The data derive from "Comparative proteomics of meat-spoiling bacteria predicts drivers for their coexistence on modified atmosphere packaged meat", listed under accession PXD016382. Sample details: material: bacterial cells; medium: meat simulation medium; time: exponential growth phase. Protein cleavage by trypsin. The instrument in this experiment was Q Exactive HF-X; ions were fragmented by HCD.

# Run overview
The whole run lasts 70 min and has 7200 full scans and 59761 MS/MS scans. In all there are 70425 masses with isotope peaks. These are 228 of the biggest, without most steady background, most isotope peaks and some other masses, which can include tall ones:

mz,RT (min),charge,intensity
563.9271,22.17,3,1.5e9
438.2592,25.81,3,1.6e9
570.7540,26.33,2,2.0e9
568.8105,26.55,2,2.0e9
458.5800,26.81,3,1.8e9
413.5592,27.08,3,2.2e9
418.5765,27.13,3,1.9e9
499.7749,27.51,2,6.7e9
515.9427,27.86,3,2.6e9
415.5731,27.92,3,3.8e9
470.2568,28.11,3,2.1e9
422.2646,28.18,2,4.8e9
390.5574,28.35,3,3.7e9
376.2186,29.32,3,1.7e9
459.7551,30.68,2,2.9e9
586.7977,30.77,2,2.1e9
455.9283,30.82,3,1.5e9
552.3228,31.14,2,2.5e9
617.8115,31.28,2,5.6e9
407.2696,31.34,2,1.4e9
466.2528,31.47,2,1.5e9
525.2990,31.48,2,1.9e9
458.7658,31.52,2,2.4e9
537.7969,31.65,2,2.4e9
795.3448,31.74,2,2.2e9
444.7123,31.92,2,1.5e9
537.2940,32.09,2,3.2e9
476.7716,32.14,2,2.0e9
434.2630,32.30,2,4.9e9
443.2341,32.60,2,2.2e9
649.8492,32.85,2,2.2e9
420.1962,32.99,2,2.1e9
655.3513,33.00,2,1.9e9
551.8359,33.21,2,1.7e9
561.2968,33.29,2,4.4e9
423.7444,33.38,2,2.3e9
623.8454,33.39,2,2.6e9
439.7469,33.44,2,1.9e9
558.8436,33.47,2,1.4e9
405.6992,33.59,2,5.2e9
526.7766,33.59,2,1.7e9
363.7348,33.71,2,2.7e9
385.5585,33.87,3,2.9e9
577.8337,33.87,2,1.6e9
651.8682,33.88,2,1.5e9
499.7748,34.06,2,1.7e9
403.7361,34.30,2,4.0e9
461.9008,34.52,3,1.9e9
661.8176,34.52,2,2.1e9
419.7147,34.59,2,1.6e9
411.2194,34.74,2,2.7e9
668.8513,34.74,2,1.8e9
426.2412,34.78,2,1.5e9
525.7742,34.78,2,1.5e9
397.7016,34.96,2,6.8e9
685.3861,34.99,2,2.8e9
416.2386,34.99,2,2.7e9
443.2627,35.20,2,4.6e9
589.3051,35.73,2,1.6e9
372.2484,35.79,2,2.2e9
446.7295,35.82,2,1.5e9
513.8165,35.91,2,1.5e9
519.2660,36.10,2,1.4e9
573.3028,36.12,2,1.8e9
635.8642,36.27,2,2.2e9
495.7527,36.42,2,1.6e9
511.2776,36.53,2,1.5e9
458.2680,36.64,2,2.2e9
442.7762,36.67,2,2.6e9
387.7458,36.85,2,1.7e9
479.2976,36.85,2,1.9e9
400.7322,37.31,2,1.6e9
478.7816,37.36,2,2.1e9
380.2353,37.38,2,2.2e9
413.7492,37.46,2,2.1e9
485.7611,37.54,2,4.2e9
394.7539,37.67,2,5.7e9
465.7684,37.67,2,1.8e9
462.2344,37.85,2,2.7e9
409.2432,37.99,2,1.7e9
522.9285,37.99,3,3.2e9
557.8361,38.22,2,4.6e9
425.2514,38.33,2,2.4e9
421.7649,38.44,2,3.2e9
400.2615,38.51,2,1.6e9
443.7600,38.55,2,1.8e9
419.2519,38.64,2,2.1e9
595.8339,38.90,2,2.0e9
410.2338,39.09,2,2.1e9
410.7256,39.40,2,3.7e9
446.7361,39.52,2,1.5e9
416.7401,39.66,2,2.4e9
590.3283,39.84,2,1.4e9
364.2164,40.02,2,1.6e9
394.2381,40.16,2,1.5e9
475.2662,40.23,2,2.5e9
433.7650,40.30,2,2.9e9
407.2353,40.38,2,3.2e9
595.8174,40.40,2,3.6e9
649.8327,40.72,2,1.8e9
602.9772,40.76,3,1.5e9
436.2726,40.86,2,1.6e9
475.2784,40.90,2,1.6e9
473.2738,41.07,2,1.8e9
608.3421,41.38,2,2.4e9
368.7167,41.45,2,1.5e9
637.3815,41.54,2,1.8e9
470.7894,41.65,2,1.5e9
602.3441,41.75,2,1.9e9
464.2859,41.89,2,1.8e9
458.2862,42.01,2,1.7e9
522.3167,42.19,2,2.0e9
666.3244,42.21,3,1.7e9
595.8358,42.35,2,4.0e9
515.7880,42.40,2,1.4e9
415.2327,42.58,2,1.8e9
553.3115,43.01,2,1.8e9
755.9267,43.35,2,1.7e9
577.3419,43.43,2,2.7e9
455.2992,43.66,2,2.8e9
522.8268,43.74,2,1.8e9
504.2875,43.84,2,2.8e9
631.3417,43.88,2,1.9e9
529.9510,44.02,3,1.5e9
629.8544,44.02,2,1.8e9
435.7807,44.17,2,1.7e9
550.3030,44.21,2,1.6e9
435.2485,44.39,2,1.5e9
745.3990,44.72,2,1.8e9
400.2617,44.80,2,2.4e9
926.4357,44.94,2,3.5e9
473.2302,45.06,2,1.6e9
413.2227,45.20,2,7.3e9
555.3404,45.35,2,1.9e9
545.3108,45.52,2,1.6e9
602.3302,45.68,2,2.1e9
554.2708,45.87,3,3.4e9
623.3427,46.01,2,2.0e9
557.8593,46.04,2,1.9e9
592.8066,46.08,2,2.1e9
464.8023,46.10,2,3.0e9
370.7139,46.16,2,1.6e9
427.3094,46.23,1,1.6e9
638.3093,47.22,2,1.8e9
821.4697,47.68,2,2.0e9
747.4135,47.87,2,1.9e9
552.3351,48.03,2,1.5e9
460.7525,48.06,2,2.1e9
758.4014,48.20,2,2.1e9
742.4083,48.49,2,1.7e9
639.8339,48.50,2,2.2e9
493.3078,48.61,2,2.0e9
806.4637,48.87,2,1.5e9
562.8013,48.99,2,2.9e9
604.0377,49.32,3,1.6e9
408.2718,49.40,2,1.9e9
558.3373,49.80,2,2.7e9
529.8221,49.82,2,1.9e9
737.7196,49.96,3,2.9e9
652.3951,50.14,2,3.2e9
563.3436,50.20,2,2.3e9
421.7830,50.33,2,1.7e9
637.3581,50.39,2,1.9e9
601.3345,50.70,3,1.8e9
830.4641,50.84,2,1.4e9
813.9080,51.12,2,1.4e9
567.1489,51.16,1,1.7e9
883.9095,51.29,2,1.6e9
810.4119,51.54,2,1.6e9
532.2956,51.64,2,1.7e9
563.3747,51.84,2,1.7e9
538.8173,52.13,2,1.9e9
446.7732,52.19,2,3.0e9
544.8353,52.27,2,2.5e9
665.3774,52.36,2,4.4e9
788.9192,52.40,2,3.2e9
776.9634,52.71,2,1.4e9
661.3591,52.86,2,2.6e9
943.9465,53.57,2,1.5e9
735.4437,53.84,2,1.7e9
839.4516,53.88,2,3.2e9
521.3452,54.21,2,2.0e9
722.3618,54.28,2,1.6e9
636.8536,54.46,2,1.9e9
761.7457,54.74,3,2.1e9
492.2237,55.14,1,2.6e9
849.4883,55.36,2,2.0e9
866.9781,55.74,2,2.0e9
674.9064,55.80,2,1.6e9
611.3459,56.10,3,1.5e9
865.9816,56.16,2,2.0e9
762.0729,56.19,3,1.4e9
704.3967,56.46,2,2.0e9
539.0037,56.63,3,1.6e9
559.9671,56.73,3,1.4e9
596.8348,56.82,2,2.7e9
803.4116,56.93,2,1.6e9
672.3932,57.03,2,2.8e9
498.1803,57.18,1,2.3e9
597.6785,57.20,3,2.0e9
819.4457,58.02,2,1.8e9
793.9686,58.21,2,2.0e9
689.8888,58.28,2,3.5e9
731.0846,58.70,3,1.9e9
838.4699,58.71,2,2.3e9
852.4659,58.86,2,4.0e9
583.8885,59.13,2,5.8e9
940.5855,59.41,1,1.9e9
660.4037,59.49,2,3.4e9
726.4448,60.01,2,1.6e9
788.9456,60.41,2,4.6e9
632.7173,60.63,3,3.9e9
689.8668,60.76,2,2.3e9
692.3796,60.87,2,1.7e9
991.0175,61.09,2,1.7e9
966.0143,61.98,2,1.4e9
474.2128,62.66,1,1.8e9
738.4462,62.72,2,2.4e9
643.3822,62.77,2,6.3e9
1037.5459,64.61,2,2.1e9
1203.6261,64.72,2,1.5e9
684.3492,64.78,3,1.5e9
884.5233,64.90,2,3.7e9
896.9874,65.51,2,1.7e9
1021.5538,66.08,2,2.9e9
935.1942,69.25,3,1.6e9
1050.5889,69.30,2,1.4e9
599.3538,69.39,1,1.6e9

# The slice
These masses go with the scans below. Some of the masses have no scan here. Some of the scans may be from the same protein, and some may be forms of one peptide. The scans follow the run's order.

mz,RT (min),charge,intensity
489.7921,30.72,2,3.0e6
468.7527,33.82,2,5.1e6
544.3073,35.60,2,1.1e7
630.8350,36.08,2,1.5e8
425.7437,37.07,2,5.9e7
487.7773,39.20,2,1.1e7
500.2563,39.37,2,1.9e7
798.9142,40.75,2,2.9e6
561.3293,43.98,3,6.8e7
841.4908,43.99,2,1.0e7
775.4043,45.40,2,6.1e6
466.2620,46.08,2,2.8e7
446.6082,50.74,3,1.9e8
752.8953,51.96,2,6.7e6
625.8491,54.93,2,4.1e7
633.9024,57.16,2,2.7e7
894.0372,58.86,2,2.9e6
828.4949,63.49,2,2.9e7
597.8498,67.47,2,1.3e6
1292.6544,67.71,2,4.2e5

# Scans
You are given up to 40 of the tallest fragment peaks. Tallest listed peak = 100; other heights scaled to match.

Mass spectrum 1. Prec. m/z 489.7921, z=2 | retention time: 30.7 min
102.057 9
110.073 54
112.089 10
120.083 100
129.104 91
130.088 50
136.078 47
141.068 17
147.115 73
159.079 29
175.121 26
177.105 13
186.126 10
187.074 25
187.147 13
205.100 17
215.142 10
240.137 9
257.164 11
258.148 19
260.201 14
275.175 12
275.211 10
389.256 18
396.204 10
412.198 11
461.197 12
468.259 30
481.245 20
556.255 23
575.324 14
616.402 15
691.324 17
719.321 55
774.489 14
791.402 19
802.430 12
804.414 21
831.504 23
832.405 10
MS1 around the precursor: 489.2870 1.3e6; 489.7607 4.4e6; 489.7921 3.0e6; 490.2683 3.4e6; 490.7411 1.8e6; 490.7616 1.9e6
Likeliest peptide: FGSAVEIKK
P(correct): 99%
Assigned peaks: imm. E (102.057), imm. F (120.083), y1-18 (129.104), y1-17 (130.088), y1 (147.115), a2 (177.105), b2 (205.100), int. SAV-18 (240.137), int. SAV (258.148), y2 (275.211), y7 (774.489), y8 (831.504)

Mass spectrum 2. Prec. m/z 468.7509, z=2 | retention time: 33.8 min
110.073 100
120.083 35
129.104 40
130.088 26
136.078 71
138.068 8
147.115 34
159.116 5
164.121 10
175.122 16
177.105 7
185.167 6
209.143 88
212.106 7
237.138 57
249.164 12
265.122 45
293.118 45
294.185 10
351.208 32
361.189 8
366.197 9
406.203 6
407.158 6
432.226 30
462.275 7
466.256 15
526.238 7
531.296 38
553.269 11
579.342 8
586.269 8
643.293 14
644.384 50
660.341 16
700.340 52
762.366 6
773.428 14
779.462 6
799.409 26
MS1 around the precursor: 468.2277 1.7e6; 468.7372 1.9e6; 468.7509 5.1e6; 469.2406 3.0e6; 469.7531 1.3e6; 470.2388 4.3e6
Likeliest peptide: YEIVAGER
P(correct): 99%
Assigned peaks: imm. Y (136.078), y1 (175.122), a2 (265.122), b2 (293.118), y3 (361.189), b3 (406.203), y4 (432.226), y5 (531.296), y6 (644.384), y7 (773.428)
Probably mixed in: HVFSDGFK (2+), giving y1 (147.115), b2 (237.138), y2 (294.185), y3 (351.208), y5 (553.269), b5 (586.269), b6 (643.293), y6 (700.340), y7 (799.409)

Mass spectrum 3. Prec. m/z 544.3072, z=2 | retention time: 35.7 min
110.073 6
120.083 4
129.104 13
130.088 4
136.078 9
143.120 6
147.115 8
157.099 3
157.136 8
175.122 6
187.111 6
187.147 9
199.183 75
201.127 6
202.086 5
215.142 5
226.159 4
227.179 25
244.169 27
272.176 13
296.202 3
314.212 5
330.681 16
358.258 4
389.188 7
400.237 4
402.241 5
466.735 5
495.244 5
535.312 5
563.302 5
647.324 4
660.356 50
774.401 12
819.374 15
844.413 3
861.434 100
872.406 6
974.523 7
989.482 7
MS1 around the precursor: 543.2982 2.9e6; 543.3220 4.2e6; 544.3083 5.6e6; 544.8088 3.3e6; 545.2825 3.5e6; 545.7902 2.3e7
Likeliest peptide: IISNPYQPR
P(correct): 99%
Assigned peaks: imm. Y (136.078), y1 (175.122), a2 (199.183), int. IS (201.127), int. SN (202.086), b2 (227.179), y2 (272.176), b3-18 (296.202), b3 (314.212), y5^2 (330.681), int. PYQ (389.188), y3 (400.237), y4 (563.302), y5 (660.356), y6 (774.401), y7-17 (844.413), y7 (861.434), y8 (974.523)

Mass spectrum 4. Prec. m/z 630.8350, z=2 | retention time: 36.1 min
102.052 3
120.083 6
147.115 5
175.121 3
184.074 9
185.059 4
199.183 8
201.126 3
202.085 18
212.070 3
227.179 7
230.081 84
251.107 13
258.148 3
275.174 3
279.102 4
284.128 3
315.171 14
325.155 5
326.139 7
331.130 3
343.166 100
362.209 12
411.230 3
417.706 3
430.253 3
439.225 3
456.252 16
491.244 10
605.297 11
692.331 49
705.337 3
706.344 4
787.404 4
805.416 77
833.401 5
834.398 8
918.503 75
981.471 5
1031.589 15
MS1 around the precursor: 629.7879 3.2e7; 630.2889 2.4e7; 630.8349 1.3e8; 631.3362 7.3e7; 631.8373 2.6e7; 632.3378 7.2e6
Likeliest peptide: NDIILSNESQK
P(correct): 99%
Assigned peaks: y1 (147.115), int. II-28 (199.183), int. LS (201.126), a2 (202.085), b2-18 (212.070), int. II (227.179), b2 (230.081), y2-17 (258.148), y2 (275.174), a3 (315.171), b3-18 (325.155), b3-17 (326.139), int. SNE (331.130), b3 (343.166), y3 (362.209), b4-17 (439.225), b4 (456.252), y5 (605.297), y6 (692.331), y7-18 (787.404), y7 (805.416), y8 (918.503), y9 (1031.589)

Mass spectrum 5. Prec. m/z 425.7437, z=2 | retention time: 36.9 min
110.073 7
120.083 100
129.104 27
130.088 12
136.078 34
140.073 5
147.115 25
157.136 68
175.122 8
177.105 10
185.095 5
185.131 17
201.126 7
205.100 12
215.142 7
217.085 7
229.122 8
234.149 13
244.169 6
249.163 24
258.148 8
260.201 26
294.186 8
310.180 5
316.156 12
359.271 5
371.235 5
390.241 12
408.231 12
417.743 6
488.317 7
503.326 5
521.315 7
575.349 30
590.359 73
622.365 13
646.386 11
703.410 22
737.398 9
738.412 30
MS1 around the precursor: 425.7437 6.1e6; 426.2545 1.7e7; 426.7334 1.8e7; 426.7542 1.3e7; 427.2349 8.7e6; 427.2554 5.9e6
Relative to scan 1, the neutral mass is about 128.10 Da lighter. The peaks in common include that scan's b2 and y1. Moved by the same mass: that scan's y7 to 646.386 (y6 here), y8 to 703.410 (y7 here).
Likeliest peptide: FGSAVEIK
P(correct): 98%
Assigned peaks: imm. F (120.083), y1-18 (129.104), y1-17 (130.088), y1 (147.115), a2 (177.105), b2 (205.100), int. SAV (258.148), y2 (260.201), y3-18 (371.235), y4 (488.317), y6 (646.386), y7 (703.410)

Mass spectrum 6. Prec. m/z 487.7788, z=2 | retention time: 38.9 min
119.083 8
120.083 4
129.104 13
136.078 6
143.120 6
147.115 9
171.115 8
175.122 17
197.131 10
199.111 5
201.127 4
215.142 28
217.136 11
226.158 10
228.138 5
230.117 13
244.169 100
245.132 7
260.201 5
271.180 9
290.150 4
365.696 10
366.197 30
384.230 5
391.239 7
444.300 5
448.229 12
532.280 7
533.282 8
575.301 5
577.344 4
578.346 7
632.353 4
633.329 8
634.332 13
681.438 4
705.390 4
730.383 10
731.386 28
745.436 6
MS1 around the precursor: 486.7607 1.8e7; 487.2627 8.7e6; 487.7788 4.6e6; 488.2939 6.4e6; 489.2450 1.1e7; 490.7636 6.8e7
Likeliest peptide: TQLALPGM[Oxidation]K
P(correct): 90%
Assigned peaks: y1-18 (129.104), y1 (147.115), b2 (230.117), y4-64 (384.230), y4 (448.229), y6 (632.353), y7-64 (681.438), y7 (745.436)

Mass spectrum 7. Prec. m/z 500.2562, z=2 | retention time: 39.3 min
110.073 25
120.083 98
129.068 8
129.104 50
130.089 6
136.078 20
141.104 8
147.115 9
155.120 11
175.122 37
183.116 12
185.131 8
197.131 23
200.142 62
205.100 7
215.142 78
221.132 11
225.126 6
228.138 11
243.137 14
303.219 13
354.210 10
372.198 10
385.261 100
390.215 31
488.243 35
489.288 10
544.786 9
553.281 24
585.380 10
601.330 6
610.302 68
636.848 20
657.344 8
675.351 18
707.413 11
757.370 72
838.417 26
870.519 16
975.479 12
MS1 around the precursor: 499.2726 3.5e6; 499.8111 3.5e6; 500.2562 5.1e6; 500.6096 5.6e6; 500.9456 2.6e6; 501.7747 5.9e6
Likeliest peptide: EIFGYSQR
P(correct): 99%
Assigned peaks: imm. F (120.083), imm. Y (136.078), y1 (175.122), int. FG (205.100), a2 (215.142), b2-18 (225.126), b2 (243.137), b3-18 (372.198), y3 (390.215), y4 (553.281), y5 (610.302), y6 (757.370)

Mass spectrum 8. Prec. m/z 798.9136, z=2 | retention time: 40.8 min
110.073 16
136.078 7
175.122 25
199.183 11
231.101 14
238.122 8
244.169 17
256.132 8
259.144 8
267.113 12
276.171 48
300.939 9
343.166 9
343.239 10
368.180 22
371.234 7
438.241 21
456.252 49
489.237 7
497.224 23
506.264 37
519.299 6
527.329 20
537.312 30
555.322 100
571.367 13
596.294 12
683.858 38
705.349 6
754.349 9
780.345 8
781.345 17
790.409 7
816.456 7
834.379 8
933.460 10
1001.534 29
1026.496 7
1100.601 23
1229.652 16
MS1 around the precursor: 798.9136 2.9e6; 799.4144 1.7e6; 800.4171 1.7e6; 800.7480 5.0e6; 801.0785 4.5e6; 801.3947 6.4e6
Likeliest peptide: VMHEVGQNMPVSLR
P(correct): 90%
Assigned peaks: imm. H (110.073), y1 (175.122), b3 (368.180), b4 (497.224), y5 (571.367), b5 (596.294), y12^2 (683.858), y7 (816.456), y9 (1001.534), y10 (1100.601), y11 (1229.652)

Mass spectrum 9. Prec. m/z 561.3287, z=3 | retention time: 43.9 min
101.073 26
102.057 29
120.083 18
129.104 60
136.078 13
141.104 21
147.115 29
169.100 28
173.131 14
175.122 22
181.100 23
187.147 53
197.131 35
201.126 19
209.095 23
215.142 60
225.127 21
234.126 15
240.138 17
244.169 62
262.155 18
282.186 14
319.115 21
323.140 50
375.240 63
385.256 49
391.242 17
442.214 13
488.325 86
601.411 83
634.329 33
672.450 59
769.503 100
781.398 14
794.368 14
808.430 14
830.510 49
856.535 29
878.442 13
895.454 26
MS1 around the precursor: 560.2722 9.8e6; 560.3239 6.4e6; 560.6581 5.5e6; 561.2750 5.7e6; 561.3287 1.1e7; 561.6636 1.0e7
Likeliest peptide: ELEKPTQSPALILSR
P(correct): 99%
Assigned peaks: imm. Q (101.073), a1 (102.057), int. PA-28 (141.104), int. PA (169.100), int. LS-28 (173.131), y1 (175.122), int. LS (201.126), a2 (215.142), b2-18 (225.127), y2 (262.155), int. PAL (282.186), y3 (375.240), y7^2 (385.256), y4 (488.325), y5 (601.411), y6 (672.450), y7 (769.503), b7-18 (808.430), y8 (856.535)

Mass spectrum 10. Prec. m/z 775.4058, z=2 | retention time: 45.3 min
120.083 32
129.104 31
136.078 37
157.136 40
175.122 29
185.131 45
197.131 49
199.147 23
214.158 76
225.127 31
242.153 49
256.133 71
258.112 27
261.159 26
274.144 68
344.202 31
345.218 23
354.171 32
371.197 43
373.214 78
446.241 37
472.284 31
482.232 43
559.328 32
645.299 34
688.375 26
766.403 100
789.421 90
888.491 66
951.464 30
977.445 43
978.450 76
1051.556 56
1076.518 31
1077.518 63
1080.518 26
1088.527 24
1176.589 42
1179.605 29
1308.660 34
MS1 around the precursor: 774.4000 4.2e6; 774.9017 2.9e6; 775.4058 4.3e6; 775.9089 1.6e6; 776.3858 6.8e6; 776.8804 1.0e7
Likeliest peptide: QLEQYVTELNANK
P(correct): 99%
Assigned peaks: y1-18 (129.104), imm. Y (136.078), a2 (214.158), b2-17 (225.127), b2 (242.153), int. EQ (258.112), y2 (261.159), b3-17 (354.171), b3 (371.197), y4 (446.241), b4-17 (482.232), y5 (559.328), b5-17 (645.299), y6 (688.375), precursor-18^2 (766.403), y7 (789.421), y8 (888.491), y9 (1051.556), y11 (1308.660)
Probably mixed in: SSVVVVGTQWGDEGK (2+), giving b3 (274.144), b4 (373.214), b5 (472.284), y9 (977.445), y10 (1076.518)

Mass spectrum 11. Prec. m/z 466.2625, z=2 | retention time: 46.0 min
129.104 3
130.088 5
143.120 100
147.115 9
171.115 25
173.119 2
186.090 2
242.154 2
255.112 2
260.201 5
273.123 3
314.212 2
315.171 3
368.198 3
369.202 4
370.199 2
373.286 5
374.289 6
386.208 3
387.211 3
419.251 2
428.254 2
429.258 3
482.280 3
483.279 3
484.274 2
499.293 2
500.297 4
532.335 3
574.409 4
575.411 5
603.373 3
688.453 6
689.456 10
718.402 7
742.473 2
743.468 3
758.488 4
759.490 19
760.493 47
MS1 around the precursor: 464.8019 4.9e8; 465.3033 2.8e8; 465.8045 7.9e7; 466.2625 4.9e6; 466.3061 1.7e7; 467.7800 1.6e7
Likeliest peptide: GGVDALMIR
P(correct): 90%
Assigned peaks: y3 (419.251), y4 (532.335), y5 (603.373), y6 (718.402)

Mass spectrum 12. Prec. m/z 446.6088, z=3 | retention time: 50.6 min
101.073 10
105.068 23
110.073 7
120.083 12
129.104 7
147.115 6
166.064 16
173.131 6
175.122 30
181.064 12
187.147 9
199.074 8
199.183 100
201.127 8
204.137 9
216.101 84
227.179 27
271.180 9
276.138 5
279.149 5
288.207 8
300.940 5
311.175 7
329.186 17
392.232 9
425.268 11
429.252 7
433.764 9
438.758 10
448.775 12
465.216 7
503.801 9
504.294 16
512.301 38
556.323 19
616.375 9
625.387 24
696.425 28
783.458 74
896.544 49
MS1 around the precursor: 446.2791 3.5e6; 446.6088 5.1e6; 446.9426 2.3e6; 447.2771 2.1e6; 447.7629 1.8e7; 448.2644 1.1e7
Likeliest peptide: LLSQLSALSHIR
P(correct): 99%
Assigned peaks: imm. Q (101.073), imm. H (110.073), int. LS-28 (173.131), y1 (175.122), a2 (199.183), int. LS (201.127), int. SQ (216.101), b2 (227.179), y2-17 (271.180), y2 (288.207), int. LSQ-18 (311.175), int. LSQ (329.186), y7^2 (392.232), y3 (425.268), y8^2 (448.775), y9-18^2 (503.801), y9-17^2 (504.294), y4 (512.301), y10^2 (556.323), y5 (625.387), y6 (696.425), y7 (783.458), y8 (896.544)

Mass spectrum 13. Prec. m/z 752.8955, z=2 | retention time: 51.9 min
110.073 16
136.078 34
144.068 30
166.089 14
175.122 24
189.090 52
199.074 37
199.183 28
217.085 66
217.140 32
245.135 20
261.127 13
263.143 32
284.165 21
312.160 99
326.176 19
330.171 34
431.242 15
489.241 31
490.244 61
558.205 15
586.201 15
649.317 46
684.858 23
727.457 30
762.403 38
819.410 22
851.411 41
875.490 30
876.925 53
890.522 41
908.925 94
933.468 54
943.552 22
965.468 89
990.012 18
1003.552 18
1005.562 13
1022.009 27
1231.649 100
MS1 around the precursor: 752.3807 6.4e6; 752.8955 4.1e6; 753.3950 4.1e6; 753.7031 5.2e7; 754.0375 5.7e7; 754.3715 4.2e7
Likeliest peptide: MLEQQLLSMGQAR
P(correct): 99%
Assigned peaks: y1 (175.122), a2 (217.140), b2 (245.135), y4 (431.242), y6 (649.317), y7 (762.403), y8 (875.490), y9 (1003.552)

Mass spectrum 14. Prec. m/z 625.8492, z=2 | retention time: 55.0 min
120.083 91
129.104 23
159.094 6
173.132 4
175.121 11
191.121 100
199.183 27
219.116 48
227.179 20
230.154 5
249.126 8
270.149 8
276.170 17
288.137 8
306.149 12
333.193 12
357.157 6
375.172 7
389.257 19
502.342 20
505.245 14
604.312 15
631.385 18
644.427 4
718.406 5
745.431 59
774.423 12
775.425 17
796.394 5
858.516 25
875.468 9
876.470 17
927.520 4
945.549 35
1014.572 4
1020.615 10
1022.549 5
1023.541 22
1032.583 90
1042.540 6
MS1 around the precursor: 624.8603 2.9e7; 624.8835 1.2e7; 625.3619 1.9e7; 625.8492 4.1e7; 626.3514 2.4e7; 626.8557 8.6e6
Likeliest peptide: AFSSLNELLTR
P(correct): 99%
Assigned peaks: imm. F (120.083), y1 (175.121), a2 (191.121), b2 (219.116), y2 (276.170), b3-18 (288.137), b3 (306.149), b4-18 (375.172), y3 (389.257), y4 (502.342), y5 (631.385), y6 (745.431), y7 (858.516), y8 (945.549), y9-18 (1014.572), y9 (1032.583)
Probably mixed in: LLFTGIVGDTGR (2+), giving b2 (227.179), y3 (333.193), y5 (505.245), y6 (604.312), y8 (774.423), y9 (875.468)

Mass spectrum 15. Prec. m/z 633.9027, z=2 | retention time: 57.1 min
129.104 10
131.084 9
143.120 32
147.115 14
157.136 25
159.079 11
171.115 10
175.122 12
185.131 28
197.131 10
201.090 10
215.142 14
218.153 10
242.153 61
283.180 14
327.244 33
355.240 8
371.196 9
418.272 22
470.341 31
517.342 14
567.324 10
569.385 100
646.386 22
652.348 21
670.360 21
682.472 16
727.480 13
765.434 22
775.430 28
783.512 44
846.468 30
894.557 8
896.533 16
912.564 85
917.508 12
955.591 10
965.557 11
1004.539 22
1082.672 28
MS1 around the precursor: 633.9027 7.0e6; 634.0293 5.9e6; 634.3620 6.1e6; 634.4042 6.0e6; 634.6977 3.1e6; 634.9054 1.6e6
Likeliest peptide: LAGIETIPAIIR
P(correct): 99%
Assigned peaks: int. GI-28 (143.120), a2 (157.136), int. GI (171.115), y1 (175.122), b2 (185.131), int. TI-18 (197.131), int. TI (215.142), b3 (242.153), a4 (327.244), b4 (355.240), int. AGIE (371.196), b6-18 (567.324), y5 (569.385), y6 (682.472), y8-18 (894.557), y8 (912.564), y10 (1082.672)
Probably mixed in: EIGRVDLLSAAEEVSLAK (3+), giving y1 (147.115), y2 (218.153), y4 (418.272), y5 (517.342), y6 (646.386), b6 (670.360), y7 (775.430), y8 (846.468), b8 (896.533), y9 (917.508), y10 (1004.539)

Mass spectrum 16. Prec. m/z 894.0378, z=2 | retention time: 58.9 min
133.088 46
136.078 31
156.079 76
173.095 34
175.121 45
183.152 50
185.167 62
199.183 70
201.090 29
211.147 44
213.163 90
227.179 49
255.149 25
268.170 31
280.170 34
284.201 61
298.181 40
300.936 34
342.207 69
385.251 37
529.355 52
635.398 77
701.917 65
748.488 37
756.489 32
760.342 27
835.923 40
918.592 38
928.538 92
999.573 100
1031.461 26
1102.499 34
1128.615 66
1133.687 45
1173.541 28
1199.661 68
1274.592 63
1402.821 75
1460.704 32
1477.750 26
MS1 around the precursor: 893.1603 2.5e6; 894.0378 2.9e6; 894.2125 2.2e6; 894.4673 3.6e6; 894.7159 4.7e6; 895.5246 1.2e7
Likeliest peptide: IVATPTAGSAGILPAVLVH
P(correct): 90%
Assigned peaks: y1 (156.079), a2 (185.167), b2 (213.163), y2 (255.149), int. PAV (268.170), b3 (284.201), b4 (385.251), y6 (635.398), y15^2 (701.917), y7 (748.488), y9 (918.592), y12 (1133.687), y15 (1402.821)

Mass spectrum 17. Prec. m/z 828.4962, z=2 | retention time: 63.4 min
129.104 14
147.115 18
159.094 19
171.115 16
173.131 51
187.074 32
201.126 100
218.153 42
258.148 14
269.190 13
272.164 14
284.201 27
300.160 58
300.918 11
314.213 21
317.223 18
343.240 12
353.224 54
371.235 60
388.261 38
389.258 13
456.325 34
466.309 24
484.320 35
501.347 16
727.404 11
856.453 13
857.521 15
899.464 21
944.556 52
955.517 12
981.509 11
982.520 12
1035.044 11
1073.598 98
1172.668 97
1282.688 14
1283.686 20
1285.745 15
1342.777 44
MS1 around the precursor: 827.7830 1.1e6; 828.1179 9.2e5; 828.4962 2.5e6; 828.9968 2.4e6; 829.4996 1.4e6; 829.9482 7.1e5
Likeliest peptide: SLLGLVESDQLLAVAK
P(correct): 99%
Assigned peaks: y1-18 (129.104), y1 (147.115), int. LG (171.115), a2 (173.131), b2 (201.126), y2 (218.153), int. LLG (284.201), b3 (314.213), y3 (317.223), a4 (343.240), b4-18 (353.224), b4 (371.235), y4 (388.261), a5 (456.325), b5-18 (466.309), b5 (484.320), y5 (501.347), y8 (857.521), y9 (944.556), y10 (1073.598), y11 (1172.668), y12 (1285.745), y13 (1342.777)

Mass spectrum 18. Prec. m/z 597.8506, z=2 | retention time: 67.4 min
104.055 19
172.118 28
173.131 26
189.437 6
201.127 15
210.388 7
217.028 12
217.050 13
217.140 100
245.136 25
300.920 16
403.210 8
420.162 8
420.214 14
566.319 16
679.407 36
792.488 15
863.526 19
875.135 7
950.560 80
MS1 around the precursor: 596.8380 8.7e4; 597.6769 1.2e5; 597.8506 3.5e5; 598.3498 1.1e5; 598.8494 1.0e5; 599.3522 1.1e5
Likeliest peptide: MISAIIMLFR
P(correct): 99%
Assigned peaks: imm. M (104.055), int. IS-28 (173.131), int. IS (201.127), a2 (217.140), b2 (245.136), b4 (403.210), y4 (566.319), y5 (679.407), y6 (792.488), y7 (863.526), y8 (950.560)

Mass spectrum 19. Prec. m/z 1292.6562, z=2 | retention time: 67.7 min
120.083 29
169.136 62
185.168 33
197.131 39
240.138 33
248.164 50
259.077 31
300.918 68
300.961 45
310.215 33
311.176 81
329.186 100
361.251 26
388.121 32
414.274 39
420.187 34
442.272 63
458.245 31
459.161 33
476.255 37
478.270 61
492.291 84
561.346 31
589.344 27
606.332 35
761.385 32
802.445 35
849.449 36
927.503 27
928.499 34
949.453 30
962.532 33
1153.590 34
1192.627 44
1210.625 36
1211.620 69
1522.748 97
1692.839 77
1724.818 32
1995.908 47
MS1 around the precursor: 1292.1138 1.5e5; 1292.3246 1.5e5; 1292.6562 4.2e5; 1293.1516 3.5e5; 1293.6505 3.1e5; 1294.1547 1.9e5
Likeliest peptide: GISALFGDMGLSNEETIEEVMLTK
P(correct): 90%
Assigned peaks: imm. F (120.083), b3-18 (240.138), y2 (248.164), b4-18 (311.176), b4 (329.186), y3 (361.251), a5 (414.274), b5 (442.272), y4 (492.291), a6 (561.346), b6 (589.344), b8 (761.385), y7 (849.449), b10 (949.453), y8 (962.532), y10 (1192.627), y13 (1522.748)

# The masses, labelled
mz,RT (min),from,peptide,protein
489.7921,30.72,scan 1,FGSAVEIKK,parB
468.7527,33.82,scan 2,YEIVAGER,parB
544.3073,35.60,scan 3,IISNPYQPR,parB
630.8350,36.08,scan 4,NDIILSNESQK,Bacteriocin immunity protein (A0A2X0S7H9)
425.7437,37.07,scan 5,FGSAVEIK,parB
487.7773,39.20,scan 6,TQLALPGM[Oxidation]K,qoxB
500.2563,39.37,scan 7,EIFGYSQR,sdaAA
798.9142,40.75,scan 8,VMHEVGQNMPVSLR,sdaAA
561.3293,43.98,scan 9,ELEKPTQSPALILSR,Bacteriocin immunity protein (A0A2X0S7H9)
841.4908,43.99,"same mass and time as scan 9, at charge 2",ELEKPTQSPALILSR,Bacteriocin immunity protein (A0A2X0S7H9)
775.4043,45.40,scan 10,QLEQYVTELNANK,parB
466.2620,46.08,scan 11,GGVDALMIR,qoxB
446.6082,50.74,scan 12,LLSQLSALSHIR,Bacteriocin immunity protein (A0A2X0S7H9)
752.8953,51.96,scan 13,MLEQQLLSMGQAR,parB
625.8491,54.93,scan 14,AFSSLNELLTR,sdaAA
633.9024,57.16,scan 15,LAGIETIPAIIR,parB
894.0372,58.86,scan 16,IVATPTAGSAGILPAVLVH,sdaAA
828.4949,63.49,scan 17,SLLGLVESDQLLAVAK,parB
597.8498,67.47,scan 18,MISAIIMLFR,qoxB
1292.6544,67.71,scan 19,GISALFGDMGLSNEETIEEVMLTK,parB

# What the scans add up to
- Scans 1, 2, 3, 5, 10, 13, 15, 17 and 19: 9 peptides of Chromosome partitioning protein ParB (parB, A0A1D2LMS2). These scans cover residues 8-40, 73-80, 87-98, 169-197, 208-220 and 249-257 of its 285 residues.
- Scans 4, 9 and 12: 3 peptides of Bacteriocin immunity protein (BTBSAS_260014, A0A2X0S7H9). These scans cover residues 44-58 and 70-92 of its 95 residues.
- Scans 6, 11 and 18: 3 peptides of Quinol oxidase subunit 1 (qoxB, A0A2X0QZM3). These scans cover residues 64-91 of its 663 residues.
- Scans 7, 8, 14 and 16: 4 peptides of L-serine dehydratase (sdaAA, A0A1D2LXS2). These scans cover residues 2-12, 111-129, 255-268 and 287-294 of its 300 residues.